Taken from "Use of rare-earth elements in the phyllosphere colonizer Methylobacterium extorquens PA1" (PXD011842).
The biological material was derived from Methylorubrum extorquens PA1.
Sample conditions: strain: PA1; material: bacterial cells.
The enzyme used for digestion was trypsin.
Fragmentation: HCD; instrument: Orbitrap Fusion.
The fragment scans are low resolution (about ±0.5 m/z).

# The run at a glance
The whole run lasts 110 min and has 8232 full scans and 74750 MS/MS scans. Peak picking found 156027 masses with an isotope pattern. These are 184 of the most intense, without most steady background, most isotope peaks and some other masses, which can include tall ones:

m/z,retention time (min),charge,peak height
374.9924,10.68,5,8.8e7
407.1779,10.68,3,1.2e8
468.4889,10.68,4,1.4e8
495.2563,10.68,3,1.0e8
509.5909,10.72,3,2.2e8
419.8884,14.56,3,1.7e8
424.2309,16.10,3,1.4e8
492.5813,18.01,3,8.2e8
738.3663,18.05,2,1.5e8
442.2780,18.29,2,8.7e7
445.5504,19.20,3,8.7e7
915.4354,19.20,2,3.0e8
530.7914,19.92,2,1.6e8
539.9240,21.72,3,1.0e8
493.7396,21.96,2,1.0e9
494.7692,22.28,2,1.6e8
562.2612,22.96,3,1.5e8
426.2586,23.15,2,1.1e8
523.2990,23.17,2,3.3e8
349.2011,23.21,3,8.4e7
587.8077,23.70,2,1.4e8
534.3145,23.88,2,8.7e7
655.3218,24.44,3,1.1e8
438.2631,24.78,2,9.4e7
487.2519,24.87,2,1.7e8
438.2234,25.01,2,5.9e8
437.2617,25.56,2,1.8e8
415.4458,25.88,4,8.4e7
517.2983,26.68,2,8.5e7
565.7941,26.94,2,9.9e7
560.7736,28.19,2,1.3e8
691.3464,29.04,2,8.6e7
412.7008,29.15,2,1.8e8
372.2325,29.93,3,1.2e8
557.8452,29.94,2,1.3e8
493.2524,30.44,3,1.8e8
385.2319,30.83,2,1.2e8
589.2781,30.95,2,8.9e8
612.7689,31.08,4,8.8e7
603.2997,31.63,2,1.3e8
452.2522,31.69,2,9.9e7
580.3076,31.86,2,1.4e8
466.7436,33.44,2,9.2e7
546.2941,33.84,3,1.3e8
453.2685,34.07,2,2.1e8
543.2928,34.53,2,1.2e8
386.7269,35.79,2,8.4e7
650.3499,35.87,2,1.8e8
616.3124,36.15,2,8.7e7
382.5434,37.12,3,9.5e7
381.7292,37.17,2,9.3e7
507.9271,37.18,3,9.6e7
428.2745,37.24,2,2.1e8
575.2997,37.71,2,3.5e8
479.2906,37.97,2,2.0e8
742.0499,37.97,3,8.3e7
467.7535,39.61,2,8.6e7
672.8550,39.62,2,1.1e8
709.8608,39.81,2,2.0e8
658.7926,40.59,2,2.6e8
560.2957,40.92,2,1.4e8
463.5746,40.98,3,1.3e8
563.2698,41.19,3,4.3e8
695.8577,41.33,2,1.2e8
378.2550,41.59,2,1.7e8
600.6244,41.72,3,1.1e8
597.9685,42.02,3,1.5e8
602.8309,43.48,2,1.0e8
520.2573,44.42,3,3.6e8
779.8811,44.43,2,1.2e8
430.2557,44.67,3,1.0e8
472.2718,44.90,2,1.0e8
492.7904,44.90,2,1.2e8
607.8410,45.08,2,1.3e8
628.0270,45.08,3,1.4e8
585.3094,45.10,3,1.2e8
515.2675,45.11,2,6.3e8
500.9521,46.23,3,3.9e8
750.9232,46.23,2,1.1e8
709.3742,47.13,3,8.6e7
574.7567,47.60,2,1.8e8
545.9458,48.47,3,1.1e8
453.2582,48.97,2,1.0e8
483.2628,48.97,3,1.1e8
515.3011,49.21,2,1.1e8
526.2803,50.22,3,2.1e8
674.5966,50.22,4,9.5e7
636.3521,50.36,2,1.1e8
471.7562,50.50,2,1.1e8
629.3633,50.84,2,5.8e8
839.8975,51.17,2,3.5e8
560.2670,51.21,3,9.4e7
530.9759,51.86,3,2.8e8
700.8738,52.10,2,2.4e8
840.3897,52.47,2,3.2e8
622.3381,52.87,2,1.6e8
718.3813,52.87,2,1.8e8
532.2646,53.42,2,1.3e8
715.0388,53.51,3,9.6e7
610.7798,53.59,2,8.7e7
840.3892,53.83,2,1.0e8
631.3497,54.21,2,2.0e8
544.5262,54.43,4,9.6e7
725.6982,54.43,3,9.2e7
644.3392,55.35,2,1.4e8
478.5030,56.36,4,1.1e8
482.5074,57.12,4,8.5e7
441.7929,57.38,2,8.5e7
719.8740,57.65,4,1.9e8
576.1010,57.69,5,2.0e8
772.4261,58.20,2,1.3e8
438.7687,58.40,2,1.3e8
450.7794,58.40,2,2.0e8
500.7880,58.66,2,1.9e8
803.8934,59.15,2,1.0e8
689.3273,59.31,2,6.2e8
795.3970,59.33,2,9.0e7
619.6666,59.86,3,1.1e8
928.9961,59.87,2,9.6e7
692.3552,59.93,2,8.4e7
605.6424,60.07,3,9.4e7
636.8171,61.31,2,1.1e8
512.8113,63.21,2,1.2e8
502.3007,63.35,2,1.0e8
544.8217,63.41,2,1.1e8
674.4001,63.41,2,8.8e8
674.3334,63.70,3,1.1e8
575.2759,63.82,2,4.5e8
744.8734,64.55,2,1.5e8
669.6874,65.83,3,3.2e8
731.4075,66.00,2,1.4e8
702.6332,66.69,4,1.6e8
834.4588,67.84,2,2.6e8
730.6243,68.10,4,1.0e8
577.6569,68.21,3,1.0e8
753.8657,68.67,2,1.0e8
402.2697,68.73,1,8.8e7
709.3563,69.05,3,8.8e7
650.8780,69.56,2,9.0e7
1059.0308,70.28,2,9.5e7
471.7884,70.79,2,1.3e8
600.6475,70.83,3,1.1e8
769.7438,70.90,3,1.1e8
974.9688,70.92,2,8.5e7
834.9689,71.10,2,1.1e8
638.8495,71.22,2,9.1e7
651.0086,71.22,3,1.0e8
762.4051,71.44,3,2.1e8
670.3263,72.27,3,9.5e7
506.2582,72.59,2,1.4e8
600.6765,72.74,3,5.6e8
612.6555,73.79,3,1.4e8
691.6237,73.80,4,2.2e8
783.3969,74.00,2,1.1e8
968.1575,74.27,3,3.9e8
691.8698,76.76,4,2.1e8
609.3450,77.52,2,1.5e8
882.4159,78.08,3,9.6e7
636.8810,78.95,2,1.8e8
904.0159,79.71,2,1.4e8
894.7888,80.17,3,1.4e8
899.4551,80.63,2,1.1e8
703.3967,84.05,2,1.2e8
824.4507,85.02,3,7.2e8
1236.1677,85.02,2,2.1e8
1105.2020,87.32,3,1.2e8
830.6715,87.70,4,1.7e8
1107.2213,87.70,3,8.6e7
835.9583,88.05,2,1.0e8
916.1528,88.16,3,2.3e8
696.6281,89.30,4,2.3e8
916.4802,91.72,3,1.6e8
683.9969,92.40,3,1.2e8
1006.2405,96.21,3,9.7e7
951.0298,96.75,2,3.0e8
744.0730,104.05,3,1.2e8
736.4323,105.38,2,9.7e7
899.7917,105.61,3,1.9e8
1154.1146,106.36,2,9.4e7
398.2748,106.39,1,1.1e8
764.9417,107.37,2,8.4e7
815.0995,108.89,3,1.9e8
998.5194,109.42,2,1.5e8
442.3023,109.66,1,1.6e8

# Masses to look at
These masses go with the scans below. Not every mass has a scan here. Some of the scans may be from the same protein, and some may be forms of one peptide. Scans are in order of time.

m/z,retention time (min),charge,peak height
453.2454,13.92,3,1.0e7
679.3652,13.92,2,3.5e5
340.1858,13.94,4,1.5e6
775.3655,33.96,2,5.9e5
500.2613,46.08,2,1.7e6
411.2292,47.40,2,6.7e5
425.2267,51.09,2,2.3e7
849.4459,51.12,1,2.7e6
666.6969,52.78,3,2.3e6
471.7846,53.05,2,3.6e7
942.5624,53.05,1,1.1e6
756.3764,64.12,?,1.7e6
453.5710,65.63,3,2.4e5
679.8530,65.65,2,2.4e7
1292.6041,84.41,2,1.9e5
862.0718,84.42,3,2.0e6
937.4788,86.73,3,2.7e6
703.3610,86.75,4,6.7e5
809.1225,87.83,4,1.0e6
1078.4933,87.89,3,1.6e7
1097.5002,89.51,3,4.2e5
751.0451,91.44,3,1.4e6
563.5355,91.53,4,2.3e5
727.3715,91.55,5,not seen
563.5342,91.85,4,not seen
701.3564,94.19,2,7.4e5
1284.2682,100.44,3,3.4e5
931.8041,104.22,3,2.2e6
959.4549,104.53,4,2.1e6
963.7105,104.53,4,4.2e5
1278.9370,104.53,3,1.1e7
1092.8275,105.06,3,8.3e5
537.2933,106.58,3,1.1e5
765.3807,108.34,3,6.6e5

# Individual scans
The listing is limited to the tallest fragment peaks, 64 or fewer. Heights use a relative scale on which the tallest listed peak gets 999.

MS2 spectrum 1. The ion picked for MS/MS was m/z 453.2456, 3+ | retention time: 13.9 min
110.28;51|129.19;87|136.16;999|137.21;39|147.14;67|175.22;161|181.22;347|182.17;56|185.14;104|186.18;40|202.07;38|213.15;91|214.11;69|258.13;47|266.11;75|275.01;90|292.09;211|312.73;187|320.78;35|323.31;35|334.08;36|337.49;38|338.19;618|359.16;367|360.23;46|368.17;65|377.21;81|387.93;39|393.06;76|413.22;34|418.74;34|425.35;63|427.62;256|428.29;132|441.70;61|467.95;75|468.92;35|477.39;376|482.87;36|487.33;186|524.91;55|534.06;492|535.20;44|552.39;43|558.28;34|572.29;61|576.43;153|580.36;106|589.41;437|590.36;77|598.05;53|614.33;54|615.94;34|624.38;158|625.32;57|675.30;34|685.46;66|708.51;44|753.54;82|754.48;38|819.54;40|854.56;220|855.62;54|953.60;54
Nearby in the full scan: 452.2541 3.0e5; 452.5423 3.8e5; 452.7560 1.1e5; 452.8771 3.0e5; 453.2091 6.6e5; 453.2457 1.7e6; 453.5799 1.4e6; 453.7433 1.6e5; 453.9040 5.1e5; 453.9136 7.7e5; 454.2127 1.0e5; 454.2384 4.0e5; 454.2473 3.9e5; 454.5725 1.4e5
Peak identities:
y1 175.22
y3 359.16
y4 487.33
y5 624.38
y5^2 312.73
y6 753.54
y7 854.56
y8 953.60
y8^2 477.39
y9^2 534.06
y10^2 598.05
b2 292.09
b2-NH3 275.01
y6^2 or a3 377.21
y7^2 or b7-H2O^2 427.62
imm H 110.28
imm Y 136.16
y3 M+1 360.23
y5 M+1 625.32
y6 M+1 754.48
y7 M+1 855.62
Possible sequences:
1) YQIVTEHKPSR: firm

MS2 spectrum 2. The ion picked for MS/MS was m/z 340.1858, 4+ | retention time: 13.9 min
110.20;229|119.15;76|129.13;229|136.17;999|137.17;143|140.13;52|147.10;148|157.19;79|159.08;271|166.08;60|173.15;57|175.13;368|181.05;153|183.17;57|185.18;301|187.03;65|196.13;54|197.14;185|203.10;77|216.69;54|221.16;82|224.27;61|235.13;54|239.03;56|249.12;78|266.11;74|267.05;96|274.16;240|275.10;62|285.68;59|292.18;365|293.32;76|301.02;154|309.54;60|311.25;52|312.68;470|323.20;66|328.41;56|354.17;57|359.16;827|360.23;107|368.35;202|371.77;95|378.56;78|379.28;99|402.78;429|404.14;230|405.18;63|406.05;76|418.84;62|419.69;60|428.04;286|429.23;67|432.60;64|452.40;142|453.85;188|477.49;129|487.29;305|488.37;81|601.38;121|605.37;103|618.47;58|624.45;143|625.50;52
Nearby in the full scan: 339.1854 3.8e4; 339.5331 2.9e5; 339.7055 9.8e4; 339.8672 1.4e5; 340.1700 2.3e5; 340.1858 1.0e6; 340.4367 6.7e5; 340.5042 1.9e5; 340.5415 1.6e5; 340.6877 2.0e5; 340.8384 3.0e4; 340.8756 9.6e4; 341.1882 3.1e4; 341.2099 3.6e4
The same neutral mass as scan 1, at another charge and at about the same time. The peaks in common include scan 1's b2, y1, y3, y4, y5, y5^2 and y8^2.
Peak identities:
y1 175.13
y3 359.16
y4 487.29
y5 624.45
y5^2 312.68
y7^2 428.04
y8^2 477.49
b2 292.18
b5 605.37
b2-H2O 274.16
imm H 110.20
imm Y 136.17
y3 M+1 360.23
y4 M+1 488.37
y5 M+1 625.50
Possible sequences:
1) YQIVTEHKPSR: firm

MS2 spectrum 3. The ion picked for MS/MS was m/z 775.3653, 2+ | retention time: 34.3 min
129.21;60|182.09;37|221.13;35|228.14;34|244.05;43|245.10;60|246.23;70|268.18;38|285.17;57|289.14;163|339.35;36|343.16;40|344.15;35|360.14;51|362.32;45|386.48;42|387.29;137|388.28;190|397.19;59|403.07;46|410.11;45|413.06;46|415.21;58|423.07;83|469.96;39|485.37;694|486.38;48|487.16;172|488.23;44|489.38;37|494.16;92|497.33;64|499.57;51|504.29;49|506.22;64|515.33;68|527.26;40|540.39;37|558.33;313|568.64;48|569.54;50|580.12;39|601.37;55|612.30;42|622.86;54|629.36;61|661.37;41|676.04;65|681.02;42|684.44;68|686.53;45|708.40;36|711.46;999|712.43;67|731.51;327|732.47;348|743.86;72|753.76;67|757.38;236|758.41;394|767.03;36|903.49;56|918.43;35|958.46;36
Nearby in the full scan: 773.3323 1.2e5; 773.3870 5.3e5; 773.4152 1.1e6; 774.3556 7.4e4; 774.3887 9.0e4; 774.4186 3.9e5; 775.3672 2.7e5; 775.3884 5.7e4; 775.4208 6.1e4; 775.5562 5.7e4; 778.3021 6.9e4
Peak identities: no ion series assigned
Possible sequences: no peptide assigned

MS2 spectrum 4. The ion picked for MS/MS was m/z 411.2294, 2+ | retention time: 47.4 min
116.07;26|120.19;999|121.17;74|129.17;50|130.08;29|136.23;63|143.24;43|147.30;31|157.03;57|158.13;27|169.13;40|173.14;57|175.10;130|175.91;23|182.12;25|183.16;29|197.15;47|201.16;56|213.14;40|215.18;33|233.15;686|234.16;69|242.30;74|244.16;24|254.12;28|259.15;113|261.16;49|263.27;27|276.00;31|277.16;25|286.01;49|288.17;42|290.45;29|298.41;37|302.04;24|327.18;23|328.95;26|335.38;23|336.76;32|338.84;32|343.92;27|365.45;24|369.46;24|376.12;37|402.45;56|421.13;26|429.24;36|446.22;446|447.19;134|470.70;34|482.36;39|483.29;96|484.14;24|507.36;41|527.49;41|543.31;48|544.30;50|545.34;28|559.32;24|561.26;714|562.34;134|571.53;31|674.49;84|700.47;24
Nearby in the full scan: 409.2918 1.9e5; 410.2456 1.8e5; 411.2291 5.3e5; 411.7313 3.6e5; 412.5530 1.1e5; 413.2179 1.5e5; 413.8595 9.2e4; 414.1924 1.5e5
Peak identities: no ion series assigned
Possible sequences: no reliable match

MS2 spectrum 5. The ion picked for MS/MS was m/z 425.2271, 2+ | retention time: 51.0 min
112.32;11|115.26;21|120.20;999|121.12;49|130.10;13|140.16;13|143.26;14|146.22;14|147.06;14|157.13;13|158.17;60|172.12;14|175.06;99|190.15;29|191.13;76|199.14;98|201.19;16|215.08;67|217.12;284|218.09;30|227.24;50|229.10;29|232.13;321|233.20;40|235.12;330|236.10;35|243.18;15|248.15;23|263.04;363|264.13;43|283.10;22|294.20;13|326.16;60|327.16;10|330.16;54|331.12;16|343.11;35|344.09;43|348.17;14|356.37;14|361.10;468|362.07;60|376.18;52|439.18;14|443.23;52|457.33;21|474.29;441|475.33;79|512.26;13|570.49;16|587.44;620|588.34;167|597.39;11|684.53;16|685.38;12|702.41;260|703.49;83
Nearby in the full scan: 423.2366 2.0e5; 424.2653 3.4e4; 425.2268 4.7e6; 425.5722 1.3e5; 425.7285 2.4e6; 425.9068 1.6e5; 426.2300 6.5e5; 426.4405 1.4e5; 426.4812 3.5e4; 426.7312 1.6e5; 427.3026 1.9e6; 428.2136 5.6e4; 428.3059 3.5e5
Peak identities:
y1 175.06
y2 232.13
y3 361.10
y4 474.29
y5 587.44
y6 702.41
b2 263.04
b3 376.18
y1-NH3 158.17
y2-NH3 215.08
y3-NH3 344.09
y4-NH3 457.33
a2 235.12
y3 M+1 362.07
y4 M+1 475.33
y5 M+1 588.34
y6 M+1 703.49
Possible sequences:
1) FDLIEGR: firm

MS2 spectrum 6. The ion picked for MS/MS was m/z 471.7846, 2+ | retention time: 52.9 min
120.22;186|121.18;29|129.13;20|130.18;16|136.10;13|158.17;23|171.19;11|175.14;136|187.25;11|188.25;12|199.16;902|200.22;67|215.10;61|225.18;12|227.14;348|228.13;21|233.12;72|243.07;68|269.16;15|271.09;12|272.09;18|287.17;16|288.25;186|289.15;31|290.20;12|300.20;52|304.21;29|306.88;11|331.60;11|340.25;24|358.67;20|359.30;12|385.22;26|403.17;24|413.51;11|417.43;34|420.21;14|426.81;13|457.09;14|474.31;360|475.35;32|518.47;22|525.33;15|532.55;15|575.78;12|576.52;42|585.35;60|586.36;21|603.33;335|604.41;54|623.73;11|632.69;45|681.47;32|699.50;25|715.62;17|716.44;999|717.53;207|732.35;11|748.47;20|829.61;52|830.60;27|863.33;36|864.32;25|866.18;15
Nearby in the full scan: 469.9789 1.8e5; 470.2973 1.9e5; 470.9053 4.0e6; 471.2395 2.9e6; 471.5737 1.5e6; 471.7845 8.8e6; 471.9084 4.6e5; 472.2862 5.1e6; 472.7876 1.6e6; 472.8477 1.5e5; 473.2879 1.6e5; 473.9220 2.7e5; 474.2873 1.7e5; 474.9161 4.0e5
Peak identities:
y1 175.14
y2 304.21
y3 417.43
y4 474.31
y5 603.33
y6 716.44
y7 829.61
b2 227.14
b3 340.25
y1-NH3 158.17
y5-H2O 585.35
y6-NH3 699.50
a2 199.16
y4 M+1 475.35
y5 M+1 604.41
y6 M+1 717.53
y7 M+1 830.60
Possible sequences:
1) LILEGIER: firm

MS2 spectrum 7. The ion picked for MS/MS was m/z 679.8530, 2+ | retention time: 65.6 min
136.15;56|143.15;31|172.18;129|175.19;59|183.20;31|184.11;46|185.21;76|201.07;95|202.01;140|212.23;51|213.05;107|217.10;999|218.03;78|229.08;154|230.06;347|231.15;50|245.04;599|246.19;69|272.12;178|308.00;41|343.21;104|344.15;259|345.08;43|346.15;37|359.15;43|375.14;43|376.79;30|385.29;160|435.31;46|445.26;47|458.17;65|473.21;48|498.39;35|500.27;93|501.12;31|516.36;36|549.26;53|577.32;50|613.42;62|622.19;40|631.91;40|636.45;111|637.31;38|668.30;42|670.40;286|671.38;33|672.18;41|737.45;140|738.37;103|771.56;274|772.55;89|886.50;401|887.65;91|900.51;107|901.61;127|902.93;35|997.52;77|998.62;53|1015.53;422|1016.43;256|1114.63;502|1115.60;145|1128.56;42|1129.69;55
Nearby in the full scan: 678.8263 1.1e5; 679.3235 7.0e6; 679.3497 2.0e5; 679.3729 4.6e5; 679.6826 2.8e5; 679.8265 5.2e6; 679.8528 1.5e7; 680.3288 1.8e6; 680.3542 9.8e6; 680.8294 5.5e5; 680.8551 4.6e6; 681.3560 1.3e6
Peak identities:
y1 175.19
y2 272.12
y3 385.29
y4 500.27
y5 613.42
y6 670.40
y7 771.56
y8 886.50
y9 1015.53
y10 1114.63
b2 245.04
b3 344.15
b4 473.21
y9-H2O 997.52
a2 217.10
a4 445.26
y4 M+1 501.12
y7 M+1 772.55
y8 M+1 887.65
y9-H2O M+1 998.62
y9 M+1 1016.43
y10 M+1 1115.60
Possible sequences:
1) MIVEDTGLDIPR: firm

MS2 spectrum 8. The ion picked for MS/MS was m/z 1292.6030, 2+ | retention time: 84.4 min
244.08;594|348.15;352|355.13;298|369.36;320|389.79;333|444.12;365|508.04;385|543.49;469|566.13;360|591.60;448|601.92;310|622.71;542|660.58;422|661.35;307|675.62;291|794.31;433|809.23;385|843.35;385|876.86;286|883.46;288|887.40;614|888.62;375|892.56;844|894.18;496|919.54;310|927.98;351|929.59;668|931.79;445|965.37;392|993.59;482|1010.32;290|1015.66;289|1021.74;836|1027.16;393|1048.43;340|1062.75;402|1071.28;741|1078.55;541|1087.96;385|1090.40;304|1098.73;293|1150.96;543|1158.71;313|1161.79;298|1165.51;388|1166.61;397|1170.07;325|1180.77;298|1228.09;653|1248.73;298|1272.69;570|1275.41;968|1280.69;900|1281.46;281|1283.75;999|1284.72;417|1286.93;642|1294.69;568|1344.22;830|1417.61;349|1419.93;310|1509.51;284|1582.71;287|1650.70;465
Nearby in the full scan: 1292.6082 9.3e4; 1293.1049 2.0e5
Peak identities:
y8 892.56
y9 1078.55
y10 1165.51
y11 1280.69
y14 1650.70
y15^2 883.46
y17^2 1021.74
y18^2 1071.28
b5 543.49
b12 1419.93
b10-H2O 1158.71
precursor-H2O^2 1283.75
Possible sequences:
1) SLQDVYLDELKDSWSANDQMAR: good

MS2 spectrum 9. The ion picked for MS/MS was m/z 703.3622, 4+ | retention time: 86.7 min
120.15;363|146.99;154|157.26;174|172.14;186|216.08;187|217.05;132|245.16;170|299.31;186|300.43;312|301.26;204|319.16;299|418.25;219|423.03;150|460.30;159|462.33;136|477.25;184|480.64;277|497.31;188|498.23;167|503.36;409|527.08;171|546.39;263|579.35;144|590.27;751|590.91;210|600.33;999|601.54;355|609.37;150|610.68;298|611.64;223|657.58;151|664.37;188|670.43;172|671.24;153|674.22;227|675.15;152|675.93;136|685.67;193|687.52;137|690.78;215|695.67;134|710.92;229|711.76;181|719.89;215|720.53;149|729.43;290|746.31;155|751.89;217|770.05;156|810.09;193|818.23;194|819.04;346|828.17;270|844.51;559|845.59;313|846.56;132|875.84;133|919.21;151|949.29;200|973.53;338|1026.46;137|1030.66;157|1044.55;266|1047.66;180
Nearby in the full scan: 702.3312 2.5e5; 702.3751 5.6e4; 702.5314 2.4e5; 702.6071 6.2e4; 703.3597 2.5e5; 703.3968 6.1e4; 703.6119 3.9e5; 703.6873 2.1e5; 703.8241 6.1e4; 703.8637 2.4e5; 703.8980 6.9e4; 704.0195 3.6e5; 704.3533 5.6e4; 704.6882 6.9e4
Peak identities:
y1 146.99
y3 319.16
y4 418.25
y8 844.51
y9 973.53
y10 1044.55
y11^2 579.35
b8^2 460.30
b13^2 719.89
b13-H2O^2 710.92
a2 172.14
a6 600.33
y5 or b10^2 546.39
y6 or y19^3 674.22
imm F 120.15
y8 M+1 845.59
Possible sequences:
1) QAVSEIYKGDEFASQLAEGLQQVATK: firm

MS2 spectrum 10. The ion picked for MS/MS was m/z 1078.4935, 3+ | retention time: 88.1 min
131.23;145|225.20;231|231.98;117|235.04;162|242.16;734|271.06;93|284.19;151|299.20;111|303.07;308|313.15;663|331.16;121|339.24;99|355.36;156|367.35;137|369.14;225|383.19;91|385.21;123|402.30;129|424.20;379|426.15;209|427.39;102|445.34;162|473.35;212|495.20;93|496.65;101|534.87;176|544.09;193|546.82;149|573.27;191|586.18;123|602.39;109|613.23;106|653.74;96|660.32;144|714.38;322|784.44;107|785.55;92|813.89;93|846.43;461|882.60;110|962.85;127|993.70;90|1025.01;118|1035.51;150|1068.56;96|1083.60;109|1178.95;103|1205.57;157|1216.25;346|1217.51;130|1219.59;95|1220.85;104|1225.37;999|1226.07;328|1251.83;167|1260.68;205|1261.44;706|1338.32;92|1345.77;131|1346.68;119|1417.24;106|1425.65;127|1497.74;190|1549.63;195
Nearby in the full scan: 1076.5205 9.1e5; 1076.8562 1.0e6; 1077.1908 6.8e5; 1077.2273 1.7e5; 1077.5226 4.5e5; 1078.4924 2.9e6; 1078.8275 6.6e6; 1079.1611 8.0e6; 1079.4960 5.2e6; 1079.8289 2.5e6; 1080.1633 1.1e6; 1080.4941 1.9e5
Peak identities:
y2 231.98
y3 369.14
y4 426.15
y5 573.27
y6 660.32
y7 846.43
y7^2 424.20
y10 1205.57
y11^2 653.74
y13 1549.63
y16^3 613.23
y19^2 1083.60
y22^2 1225.37
y23^2 1260.68
y25^2 1345.77
y26^2 1425.65
b2 242.16
b3 313.15
b7 714.38
b11 1068.56
b11^2 534.87
y18-H2O^2 1025.01
y22-H2O^2 1216.25
b2-NH3 225.20
b16-H2O^2 784.44
Possible sequences:
1) LQAAC[+57.0215]GIAPADVMVSTVENTDEDWSFGHGR: firm

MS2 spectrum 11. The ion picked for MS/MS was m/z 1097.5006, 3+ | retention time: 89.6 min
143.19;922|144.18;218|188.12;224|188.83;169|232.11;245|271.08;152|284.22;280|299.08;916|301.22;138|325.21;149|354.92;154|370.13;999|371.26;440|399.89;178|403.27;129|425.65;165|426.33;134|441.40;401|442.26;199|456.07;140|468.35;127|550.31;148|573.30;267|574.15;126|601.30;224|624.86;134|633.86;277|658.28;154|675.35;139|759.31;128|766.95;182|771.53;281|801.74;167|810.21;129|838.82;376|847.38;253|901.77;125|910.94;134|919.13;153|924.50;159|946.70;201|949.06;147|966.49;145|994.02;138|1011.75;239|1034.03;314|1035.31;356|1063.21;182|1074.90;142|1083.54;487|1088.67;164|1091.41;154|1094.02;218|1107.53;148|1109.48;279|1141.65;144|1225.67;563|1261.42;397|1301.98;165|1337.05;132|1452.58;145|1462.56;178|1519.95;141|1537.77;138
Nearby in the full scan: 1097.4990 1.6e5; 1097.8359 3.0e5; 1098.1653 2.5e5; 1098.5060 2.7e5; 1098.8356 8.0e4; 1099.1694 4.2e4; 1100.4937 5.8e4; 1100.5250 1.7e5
Peak identities:
y2 232.11
y4 426.33
y5 573.30
y16^2 919.13
y18^2 1034.03
y19^2 1083.54
b2 299.08
b3 370.13
b4 441.40
b5 601.30
b6 658.28
b11-H2O 1107.53
a1 143.19
a2 271.08
b15^2 or b7 771.53
y5 M+1 574.15
Possible sequences:
1) [+57.0215]-LQAAC[+57.0215]GIAPADVMVSTVENTDEDWSFGHGR: tentative

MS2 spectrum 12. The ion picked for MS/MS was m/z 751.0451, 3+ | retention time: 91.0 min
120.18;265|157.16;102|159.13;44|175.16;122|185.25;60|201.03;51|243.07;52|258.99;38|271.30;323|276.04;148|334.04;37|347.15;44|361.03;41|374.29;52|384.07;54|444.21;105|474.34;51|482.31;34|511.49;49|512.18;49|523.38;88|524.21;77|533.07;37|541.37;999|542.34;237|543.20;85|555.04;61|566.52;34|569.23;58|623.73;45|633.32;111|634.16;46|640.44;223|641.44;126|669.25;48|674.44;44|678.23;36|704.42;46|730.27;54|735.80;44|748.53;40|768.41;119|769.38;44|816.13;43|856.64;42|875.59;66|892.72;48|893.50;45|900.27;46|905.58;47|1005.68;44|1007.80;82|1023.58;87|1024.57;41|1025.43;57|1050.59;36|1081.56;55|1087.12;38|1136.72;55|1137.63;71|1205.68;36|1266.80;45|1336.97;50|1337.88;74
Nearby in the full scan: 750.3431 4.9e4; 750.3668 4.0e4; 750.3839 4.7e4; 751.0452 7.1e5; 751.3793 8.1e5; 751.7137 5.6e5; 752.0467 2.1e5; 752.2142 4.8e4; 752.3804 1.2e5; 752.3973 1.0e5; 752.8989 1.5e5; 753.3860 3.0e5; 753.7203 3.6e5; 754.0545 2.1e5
Peak identities:
y1 175.16
y3 347.15
y4 444.21
y5 541.37
y5^2 271.30
y6 640.44
y7 768.41
b2 185.25
b10 1023.58
b11 1136.72
b12^2 633.32
y5-H2O 523.38
b7-H2O 674.44
y1-H2O or a2 157.16
imm F 120.18
y5 M+1 542.34
y7 M+1 769.38
b10 M+1 1024.57
Possible sequences:
1) ALLDAAHEAMLEAFQVPPGDR: firm

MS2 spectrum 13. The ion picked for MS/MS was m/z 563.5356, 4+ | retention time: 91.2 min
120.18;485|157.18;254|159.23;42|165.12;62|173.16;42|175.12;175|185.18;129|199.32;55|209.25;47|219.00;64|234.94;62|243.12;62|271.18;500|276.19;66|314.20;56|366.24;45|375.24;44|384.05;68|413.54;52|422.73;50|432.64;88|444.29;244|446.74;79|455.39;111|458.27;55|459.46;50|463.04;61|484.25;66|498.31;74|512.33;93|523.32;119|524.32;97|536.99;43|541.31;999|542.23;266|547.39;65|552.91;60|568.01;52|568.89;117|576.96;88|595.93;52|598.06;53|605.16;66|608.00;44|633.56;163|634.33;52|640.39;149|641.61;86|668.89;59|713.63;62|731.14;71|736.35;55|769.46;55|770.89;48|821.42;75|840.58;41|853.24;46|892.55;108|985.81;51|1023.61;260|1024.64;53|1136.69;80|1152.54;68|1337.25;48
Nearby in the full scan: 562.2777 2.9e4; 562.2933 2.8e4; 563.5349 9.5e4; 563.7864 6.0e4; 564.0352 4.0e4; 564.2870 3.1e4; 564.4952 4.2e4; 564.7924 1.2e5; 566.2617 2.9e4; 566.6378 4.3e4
The same neutral mass as scan 12, at another charge and at about the same time. Shared peaks include scan 12's b10, b11, b12^2, y1, y4, y5, y5^2 and y6.
Peak identities:
y1 175.12
y4 444.29
y5 541.31
y5^2 271.18
y6 640.39
y8^2 458.27
b2 185.18
b5 484.25
b8 821.42
b9 892.55
b9^2 446.74
b10 1023.61
b10^2 512.33
b11 1136.69
b11^2 568.89
b12^2 633.56
b13^2 668.89
y5-H2O 523.32
a2 or y1-H2O 157.18
imm F 120.18
y5 M+1 542.23
b10 M+1 1024.64
Possible sequences:
1) ALLDAAHEAMLEAFQVPPGDR: firm

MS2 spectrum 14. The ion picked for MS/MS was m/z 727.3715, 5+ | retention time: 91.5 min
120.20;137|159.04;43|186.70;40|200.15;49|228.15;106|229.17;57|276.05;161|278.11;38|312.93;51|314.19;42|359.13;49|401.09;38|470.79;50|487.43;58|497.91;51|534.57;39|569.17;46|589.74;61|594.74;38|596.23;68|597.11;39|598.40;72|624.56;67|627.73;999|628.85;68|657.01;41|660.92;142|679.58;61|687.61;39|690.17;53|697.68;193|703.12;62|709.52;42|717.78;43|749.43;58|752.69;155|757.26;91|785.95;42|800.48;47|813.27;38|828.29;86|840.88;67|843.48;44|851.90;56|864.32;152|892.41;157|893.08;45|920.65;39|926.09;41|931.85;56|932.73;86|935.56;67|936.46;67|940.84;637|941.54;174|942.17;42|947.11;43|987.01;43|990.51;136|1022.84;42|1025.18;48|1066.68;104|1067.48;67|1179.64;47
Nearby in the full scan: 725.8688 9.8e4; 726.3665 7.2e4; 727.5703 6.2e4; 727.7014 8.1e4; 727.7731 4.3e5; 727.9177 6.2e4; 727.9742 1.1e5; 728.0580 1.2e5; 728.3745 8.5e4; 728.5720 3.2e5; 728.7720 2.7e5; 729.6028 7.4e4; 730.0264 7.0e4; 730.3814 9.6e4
Compared with scan 1, this peptide measures about 2275.11 Da heavier. Shared peaks include that scan's y3, y4 and y5.
Peak identities:
y3 359.13
y4 487.43
y5 624.56
y9 1066.68
y15^2 892.41
y16^2 940.84
y16^3 627.73
y17^2 990.51
b2 228.15
b6 598.40
b8 864.32
b11 1179.64
b15^2 828.29
b17^2 926.09
a2 200.15
imm F 120.20
Possible sequences:
1) [+43.0058]-ALLDAAHEAMLEAFQVPPGDRYQIVTEHKPSR: fair

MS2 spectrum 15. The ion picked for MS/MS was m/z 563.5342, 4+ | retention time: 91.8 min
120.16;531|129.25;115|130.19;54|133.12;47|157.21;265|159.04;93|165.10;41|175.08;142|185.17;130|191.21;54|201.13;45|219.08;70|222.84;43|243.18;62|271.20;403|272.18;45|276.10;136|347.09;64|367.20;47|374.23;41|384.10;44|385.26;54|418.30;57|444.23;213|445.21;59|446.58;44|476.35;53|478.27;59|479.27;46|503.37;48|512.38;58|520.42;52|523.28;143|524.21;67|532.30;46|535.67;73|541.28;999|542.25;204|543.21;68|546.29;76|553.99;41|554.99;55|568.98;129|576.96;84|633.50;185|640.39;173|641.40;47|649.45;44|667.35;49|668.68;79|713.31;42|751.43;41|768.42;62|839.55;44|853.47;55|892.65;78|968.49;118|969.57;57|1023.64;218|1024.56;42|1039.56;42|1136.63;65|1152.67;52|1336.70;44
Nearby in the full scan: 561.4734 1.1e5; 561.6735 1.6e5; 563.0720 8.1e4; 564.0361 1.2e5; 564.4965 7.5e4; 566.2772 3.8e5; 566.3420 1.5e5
The same precursor as scan 13. The peaks in common include scan 13's b11, b11^2, b12^2, y1, y4, y5, y5^2 and y6.
Peak identities:
y1 175.08
y4 444.23
y4^2 222.84
y5 541.28
y5^2 271.20
y6 640.39
y7 768.42
b2 185.17
b10 1023.64
b10^2 512.38
b11 1136.63
b11^2 568.98
b12^2 633.50
b13 1336.70
y5-H2O 523.28
y7-NH3 751.43
b10-H2O^2 503.37
a2 157.21
y9-H2O or y18-H2O^2 968.49
imm F 120.16
y4 M+1 445.21
y5-H2O M+1 524.21
y5 M+1 542.25
y6 M+1 641.40
b10 M+1 1024.56
Possible sequences:
1) ALLDAAHEAMLEAFQVPPGDR: firm

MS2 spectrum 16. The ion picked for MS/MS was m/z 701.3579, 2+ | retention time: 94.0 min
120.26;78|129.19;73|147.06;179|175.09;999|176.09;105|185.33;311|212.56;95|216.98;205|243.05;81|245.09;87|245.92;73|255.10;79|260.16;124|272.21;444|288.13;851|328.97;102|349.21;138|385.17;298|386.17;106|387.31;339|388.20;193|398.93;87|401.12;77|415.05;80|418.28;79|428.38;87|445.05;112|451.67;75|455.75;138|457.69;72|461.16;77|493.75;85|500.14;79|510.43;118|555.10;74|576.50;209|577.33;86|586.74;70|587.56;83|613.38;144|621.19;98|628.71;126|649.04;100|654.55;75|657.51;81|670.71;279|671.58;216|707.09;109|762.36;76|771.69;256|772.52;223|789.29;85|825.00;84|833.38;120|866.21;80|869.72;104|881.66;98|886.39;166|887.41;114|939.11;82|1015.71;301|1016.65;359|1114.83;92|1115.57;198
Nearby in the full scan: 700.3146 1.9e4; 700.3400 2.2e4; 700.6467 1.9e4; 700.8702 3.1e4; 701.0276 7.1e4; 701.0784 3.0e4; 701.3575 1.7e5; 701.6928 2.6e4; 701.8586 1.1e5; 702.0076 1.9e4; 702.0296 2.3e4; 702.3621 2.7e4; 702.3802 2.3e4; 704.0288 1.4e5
Relative to scan 7, the neutral mass is about 43.01 Da heavier. Recurring here: that scan's y2, y3, y4, y7, y8, y9 and y10. Moved by the same mass: scan 7's b2 to 288.13, b3 to 387.31.
Peak identities:
y2 272.21
y3 385.17
y4 500.14
y7 771.69
y8 886.39
y9 1015.71
y10 1114.83
b2 288.13
b3 387.31
b7 789.29
y2-NH3 255.10
a1 147.06
a2 260.16
b1 or y1 175.09
y5 or b5-H2O 613.38
y3 M+1 386.17
y8 M+1 887.41
Possible sequences:
1) [+43.0058]-MIVEDTGLDIPR: good

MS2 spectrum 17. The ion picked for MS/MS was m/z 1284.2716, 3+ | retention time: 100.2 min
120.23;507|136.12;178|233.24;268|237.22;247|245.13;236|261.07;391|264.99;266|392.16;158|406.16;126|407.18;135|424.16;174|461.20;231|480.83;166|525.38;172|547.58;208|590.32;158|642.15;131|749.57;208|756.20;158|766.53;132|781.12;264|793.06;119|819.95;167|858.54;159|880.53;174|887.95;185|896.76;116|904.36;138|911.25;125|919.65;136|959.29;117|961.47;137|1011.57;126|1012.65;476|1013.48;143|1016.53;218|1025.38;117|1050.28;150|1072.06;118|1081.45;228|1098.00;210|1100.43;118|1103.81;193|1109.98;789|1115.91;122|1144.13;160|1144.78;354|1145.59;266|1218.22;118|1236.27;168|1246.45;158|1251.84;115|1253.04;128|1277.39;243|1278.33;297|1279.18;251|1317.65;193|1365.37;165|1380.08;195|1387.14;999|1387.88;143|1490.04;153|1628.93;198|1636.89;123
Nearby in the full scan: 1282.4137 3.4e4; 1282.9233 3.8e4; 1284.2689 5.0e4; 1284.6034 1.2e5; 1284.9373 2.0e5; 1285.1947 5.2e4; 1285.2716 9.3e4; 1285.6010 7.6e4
Peak identities:
y4 461.20
y10 1144.78
y19^2 1012.65
y22^3 781.12
y23^2 1253.04
y26^2 1387.14
y30^3 1109.98
b2 261.07
b3 424.16
b4 525.38
b3-H2O 406.16
a2 233.24
precursor-H2O^3 1278.33
imm F 120.23
imm Y 136.12
y10 M+1 1145.59
Possible sequences:
1) FLYTPM[+15.9949]FYPGNYGFIPHTLSGDGDPC[+57.0215]DVLVANTR: good

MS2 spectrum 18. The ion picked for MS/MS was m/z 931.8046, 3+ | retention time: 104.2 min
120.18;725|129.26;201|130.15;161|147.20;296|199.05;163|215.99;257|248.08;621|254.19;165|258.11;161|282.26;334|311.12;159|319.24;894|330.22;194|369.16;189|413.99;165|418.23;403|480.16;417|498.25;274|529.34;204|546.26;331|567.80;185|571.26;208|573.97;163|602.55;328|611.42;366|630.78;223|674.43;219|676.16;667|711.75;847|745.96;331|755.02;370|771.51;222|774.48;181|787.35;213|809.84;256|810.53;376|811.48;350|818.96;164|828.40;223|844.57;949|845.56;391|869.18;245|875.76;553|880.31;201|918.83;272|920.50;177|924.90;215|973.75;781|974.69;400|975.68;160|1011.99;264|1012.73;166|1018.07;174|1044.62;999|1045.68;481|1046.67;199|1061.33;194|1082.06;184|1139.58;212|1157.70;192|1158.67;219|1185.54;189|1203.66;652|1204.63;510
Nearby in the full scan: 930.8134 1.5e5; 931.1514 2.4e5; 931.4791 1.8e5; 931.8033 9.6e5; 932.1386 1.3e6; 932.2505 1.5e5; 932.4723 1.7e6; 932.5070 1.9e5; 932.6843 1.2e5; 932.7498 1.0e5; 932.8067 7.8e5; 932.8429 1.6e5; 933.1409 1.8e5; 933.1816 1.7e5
Against scan 9, this peptide measures about 17.03 Da lighter. The peaks in common include that scan's y1, y3, y4, y8, y9 and y10. Moved by the same mass, divided by the ion's charge: that scan's b13^2 to 711.75.
Peak identities:
y1 147.20
y2 248.08
y3 319.24
y4 418.23
y5 546.26
y6 674.43
y8 844.57
y9 973.75
y10 1044.62
y11 1157.70
b3 282.26
b4 369.16
b5 498.25
b6 611.42
b7 774.48
b11 1203.66
b11^2 602.55
b12^2 676.16
b13^2 711.75
b14^2 755.02
b15^2 818.96
b16^2 875.76
y1-H2O 129.26
y5-NH3 529.34
b11-H2O 1185.54
b14-H2O^2 745.96
a3 254.19
imm F 120.18
y8 M+1 845.56
y9 M+1 974.69
y10 M+1 1045.68
b11 M+1 1204.63
Possible sequences:
1) [-17.0265]-QAVSEIYKGDEFASQLAEGLQQVATK: firm

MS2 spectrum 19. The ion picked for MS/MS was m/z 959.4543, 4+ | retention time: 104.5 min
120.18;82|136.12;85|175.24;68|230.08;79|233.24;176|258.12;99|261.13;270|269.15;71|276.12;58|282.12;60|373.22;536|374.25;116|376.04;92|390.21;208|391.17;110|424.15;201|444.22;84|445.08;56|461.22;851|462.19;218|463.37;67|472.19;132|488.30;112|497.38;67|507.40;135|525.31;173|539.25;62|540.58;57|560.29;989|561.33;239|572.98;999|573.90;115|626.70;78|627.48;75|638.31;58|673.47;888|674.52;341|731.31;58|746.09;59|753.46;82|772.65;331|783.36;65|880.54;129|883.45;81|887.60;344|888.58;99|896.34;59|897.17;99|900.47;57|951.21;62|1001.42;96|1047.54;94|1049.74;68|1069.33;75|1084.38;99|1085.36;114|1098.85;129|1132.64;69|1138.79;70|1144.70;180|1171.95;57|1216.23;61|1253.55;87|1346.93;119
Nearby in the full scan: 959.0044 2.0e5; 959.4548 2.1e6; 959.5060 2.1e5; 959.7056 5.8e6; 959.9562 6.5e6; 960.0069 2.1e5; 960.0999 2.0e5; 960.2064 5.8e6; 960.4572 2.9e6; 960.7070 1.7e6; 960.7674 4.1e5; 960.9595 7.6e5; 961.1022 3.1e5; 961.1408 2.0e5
Relative to scan 17, this peptide measures about 16.00 Da lighter. Recurring here: that scan's b2, b3, b4, y4 and y10.
Peak identities:
y1 175.24
y2 276.12
y3 390.21
y4 461.22
y5 560.29
y6 673.47
y7 772.65
y8 887.60
y9 1047.54
y10 1144.70
y10^2 572.98
y20^2 1069.33
b2 261.13
b3 424.15
b4 525.31
b6 753.46
b7 900.47
y2-H2O 258.12
y3-NH3 373.22
b4-H2O 507.40
a2 233.24
a4 497.38
y4-NH3 or y8^2 444.22
imm F 120.18
imm Y 136.12
y3-NH3 M+1 374.25
y4 M+1 462.19
y5 M+1 561.33
y6 M+1 674.52
y8 M+1 888.58
Possible sequences:
1) FLYTPMFYPGNYGFIPHTLSGDGDPC[+57.0215]DVLVANTR: good

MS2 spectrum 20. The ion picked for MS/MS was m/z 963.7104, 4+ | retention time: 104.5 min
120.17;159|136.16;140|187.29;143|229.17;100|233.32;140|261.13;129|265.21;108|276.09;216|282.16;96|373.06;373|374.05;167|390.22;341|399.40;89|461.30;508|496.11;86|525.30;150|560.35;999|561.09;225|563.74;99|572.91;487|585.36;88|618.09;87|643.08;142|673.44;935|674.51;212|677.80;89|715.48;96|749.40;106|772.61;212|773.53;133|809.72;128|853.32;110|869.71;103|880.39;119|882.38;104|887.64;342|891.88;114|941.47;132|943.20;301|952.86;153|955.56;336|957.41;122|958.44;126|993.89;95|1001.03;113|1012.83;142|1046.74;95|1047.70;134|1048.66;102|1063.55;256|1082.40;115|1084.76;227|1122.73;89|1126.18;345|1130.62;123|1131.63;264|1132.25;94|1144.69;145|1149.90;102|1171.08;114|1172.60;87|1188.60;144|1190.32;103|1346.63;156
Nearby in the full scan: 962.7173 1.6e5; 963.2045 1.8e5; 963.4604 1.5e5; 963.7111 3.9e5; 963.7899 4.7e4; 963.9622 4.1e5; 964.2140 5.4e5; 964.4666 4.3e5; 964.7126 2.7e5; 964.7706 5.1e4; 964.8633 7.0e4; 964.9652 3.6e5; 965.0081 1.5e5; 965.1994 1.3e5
Peak identities:
y2 276.09
y3 390.22
y4 461.30
y5 560.35
y6 673.44
y7 772.61
y8 887.64
y9 1047.70
y10 1144.69
y10^2 572.91
y19^2 1012.83
y22^2 1171.08
b2 261.13
b4 525.30
imm F 120.17
imm Y 136.16
y6 M+1 674.51
y7 M+1 773.53
y9 M+1 1048.66
Possible sequences:
1) FLYTPM[+15.9949]FYPGNYGFIPHTLSGDGDPC[+57.0215]DVLVANTR selected as M+1: tentative
2) FLYTPMFYP[+15.9949]GNYGFIPHTLSGDGDPC[+57.0215]DVLVANTR selected as M+1: speculative
Localization is not certain.

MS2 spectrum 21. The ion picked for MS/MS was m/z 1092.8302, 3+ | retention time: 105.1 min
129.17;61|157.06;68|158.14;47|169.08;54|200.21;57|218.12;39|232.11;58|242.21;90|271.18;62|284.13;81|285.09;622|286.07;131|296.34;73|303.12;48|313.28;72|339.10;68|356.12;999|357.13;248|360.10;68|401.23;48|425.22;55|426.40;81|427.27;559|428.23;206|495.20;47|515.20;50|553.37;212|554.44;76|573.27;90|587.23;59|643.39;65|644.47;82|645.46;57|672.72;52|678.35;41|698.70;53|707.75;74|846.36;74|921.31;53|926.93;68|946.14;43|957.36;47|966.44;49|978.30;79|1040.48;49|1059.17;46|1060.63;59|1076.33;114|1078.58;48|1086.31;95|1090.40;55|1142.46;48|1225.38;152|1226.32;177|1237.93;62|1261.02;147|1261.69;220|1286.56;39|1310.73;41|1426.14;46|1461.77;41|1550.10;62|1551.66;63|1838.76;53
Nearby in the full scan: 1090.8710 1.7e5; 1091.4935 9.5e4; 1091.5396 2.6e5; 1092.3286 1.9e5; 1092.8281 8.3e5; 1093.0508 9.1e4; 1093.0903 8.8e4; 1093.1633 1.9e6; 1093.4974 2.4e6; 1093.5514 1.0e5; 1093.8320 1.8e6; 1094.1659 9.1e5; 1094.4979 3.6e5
Compared with scan 10, the neutral mass is about 43.01 Da heavier. Shared peaks include scan 10's y2, y4, y5, y7, y22^2 and y23^2. Shifted by that mass: scan 10's b2 to 285.09, b3 to 356.12.
Peak identities:
y2 232.11
y4 426.40
y5 573.27
y7 846.36
y9 1090.40
y22^2 1225.38
y23^2 1261.02
b2 285.09
b3 356.12
b4 427.27
b5 587.23
b6 644.47
y6-NH3 643.39
b3-NH3 339.10
a1 129.17
b3 M+1 357.13
b4 M+1 428.23
Possible sequences:
1) [+43.0058]-LQAAC[+57.0215]GIAPADVMVSTVENTDEDWSFGHGR: good

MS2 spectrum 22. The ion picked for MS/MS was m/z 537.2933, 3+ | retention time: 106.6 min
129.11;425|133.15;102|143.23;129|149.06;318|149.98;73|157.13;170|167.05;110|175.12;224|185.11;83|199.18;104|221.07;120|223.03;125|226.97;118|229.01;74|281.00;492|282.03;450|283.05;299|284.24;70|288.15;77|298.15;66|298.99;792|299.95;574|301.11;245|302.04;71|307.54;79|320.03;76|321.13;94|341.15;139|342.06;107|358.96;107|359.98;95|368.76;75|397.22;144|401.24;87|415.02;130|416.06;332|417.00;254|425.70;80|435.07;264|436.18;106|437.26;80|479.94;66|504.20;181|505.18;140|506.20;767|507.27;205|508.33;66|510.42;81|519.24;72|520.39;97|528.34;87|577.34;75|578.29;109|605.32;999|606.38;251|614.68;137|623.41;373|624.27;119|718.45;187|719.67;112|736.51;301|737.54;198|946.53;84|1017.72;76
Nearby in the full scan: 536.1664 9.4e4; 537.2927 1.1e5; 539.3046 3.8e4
Peak identities:
y1 175.12
y3 435.07
y4 506.20
y5 605.32
y7^2 416.06
y8 946.53
y9 1017.72
y11^2 614.68
b2 157.13
a2 129.11
y6 or b14^2 718.45
y3 M+1 436.18
y4 M+1 507.27
y5 M+1 606.38
Possible sequences:
1) GVPEPLADLIVAMER: firm

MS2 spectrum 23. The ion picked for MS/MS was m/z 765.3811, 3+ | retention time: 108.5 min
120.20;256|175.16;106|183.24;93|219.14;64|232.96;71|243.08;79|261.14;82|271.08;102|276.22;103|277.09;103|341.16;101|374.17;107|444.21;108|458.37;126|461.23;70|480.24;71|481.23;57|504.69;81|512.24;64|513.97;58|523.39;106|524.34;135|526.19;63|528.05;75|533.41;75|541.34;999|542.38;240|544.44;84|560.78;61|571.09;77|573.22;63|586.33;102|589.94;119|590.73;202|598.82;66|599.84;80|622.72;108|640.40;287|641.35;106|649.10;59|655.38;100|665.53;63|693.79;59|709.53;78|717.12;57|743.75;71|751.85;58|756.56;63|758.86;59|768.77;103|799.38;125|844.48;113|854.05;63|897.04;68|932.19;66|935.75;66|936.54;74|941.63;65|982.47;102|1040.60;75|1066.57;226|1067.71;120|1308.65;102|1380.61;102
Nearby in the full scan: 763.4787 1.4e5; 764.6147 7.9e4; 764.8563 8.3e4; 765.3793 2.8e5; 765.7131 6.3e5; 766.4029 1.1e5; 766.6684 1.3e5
Against scan 12, this peptide measures about 43.01 Da heavier. Shared peaks include that scan's y1, y4, y5 and y6. Moved by the same mass: scan 12's b10 to 1066.57.
Peak identities:
y1 175.16
y4 444.21
y5 541.34
y6 640.40
y8^2 458.37
b3 341.16
b10 1066.57
b12 1308.65
y5-H2O 523.39
y5-NH3 524.34
imm F 120.20
y5 M+1 542.38
y6 M+1 641.35
b10 M+1 1067.71
Possible sequences:
1) [+43.0058]-ALLDAAHEAMLEAFQVPPGDR: fair

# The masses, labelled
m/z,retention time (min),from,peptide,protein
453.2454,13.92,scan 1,YQIVTEHKPSR,Tautomerase family protein (A0A1S1P173)
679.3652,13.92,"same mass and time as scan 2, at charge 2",YQIVTEHKPSR,Tautomerase family protein (A0A1S1P173)
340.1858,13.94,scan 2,YQIVTEHKPSR,Tautomerase family protein (A0A1S1P173)
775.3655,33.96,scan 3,unlabelled,-
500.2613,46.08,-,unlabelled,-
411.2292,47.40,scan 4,unlabelled,-
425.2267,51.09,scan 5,FDLIEGR,Tautomerase family protein (A0A1S1P173)
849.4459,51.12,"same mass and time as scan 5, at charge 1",FDLIEGR,Tautomerase family protein (A0A1S1P173)
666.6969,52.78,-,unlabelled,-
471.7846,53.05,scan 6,LILEGIER,ppa
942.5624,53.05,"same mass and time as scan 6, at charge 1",LILEGIER,ppa
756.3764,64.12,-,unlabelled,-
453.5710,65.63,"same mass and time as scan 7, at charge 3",MIVEDTGLDIPR,Tautomerase family protein (A0A1S1P173)
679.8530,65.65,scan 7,MIVEDTGLDIPR,Tautomerase family protein (A0A1S1P173)
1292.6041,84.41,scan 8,SLQDVYLDELKDSWSANDQMAR,Ferritin-like domain-containing protein (A0A1P8QJF5)
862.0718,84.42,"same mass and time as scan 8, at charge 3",SLQDVYLDELKDSWSANDQMAR,Ferritin-like domain-containing protein (A0A1P8QJF5)
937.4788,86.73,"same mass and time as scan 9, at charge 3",QAVSEIYKGDEFASQLAEGLQQVATK,Ferritin-like domain-containing protein (A0A1P8QJF5)
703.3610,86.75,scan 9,QAVSEIYKGDEFASQLAEGLQQVATK,Ferritin-like domain-containing protein (A0A1P8QJF5)
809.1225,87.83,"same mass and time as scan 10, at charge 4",LQAAC[+57.0215]GIAPADVMVSTVENTDEDWSFGHGR,a variant or close relative of Tautomerase family protein (A0A1S1P173)
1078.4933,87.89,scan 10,LQAAC[+57.0215]GIAPADVMVSTVENTDEDWSFGHGR,a variant or close relative of Tautomerase family protein (A0A1S1P173)
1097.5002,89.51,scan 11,[+57.0215]-LQAAC[+57.0215]GIAPADVMVSTVENTDEDWSFGHGR (only a guess),"a variant or close relative of Tautomerase family protein (A0A1S1P173), if the peptide is right"
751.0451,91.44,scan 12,ALLDAAHEAMLEAFQVPPGDR,Tautomerase family protein (A0A1S1P173)
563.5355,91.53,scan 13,ALLDAAHEAMLEAFQVPPGDR,Tautomerase family protein (A0A1S1P173)
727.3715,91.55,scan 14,[+43.0058]-ALLDAAHEAMLEAFQVPPGDRYQIVTEHKPSR (uncertain),"Tautomerase family protein (A0A1S1P173), if the peptide is right"
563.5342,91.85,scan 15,ALLDAAHEAMLEAFQVPPGDR,Tautomerase family protein (A0A1S1P173)
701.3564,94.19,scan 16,[+43.0058]-MIVEDTGLDIPR,Tautomerase family protein (A0A1S1P173)
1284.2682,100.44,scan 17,FLYTPM[+15.9949]FYPGNYGFIPHTLSGDGDPC[+57.0215]DVLVANTR,ppa
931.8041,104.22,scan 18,[-17.0265]-QAVSEIYKGDEFASQLAEGLQQVATK,Ferritin-like domain-containing protein (A0A1P8QJF5)
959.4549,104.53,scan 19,FLYTPMFYPGNYGFIPHTLSGDGDPC[+57.0215]DVLVANTR,ppa
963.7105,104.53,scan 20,FLYTPM[+15.9949]FYPGNYGFIPHTLSGDGDPC[+57.0215]DVLVANTR selected as M+1 (site uncertain),ppa
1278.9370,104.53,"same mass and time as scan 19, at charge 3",FLYTPMFYPGNYGFIPHTLSGDGDPC[+57.0215]DVLVANTR,ppa
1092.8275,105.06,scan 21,[+43.0058]-LQAAC[+57.0215]GIAPADVMVSTVENTDEDWSFGHGR,a variant or close relative of Tautomerase family protein (A0A1S1P173)
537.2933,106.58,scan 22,GVPEPLADLIVAMER,Uncharacterized protein (A0A1S1P919)
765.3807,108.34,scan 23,[+43.0058]-ALLDAAHEAMLEAFQVPPGDR (uncertain),"Tautomerase family protein (A0A1S1P173), if the peptide is right"

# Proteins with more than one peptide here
- Scans 1, 2, 5, 7, 10, 12, 13, 15, 16 and 21: 5 peptides of Tautomerase family protein (BK022_19260, A0A1S1P173, Methylorubrum extorquens) or of its close relatives. Scans 11, 14 and 23 may belong here too.
- Scans 6, 17, 19 and 20: 2 peptides of Inorganic pyrophosphatase (ppa, A0A1S1P3D7, Methylorubrum extorquens). These scans cover residues 45-78 and 165-172 of its 179 residues.
- Scans 8, 9 and 18: 2 peptides of Ferritin-like domain-containing protein (KEC54_06445, A0A1P8QJF5, Methylorubrum extorquens). These scans cover residues 6-27 and 140-165 of its 165 residues.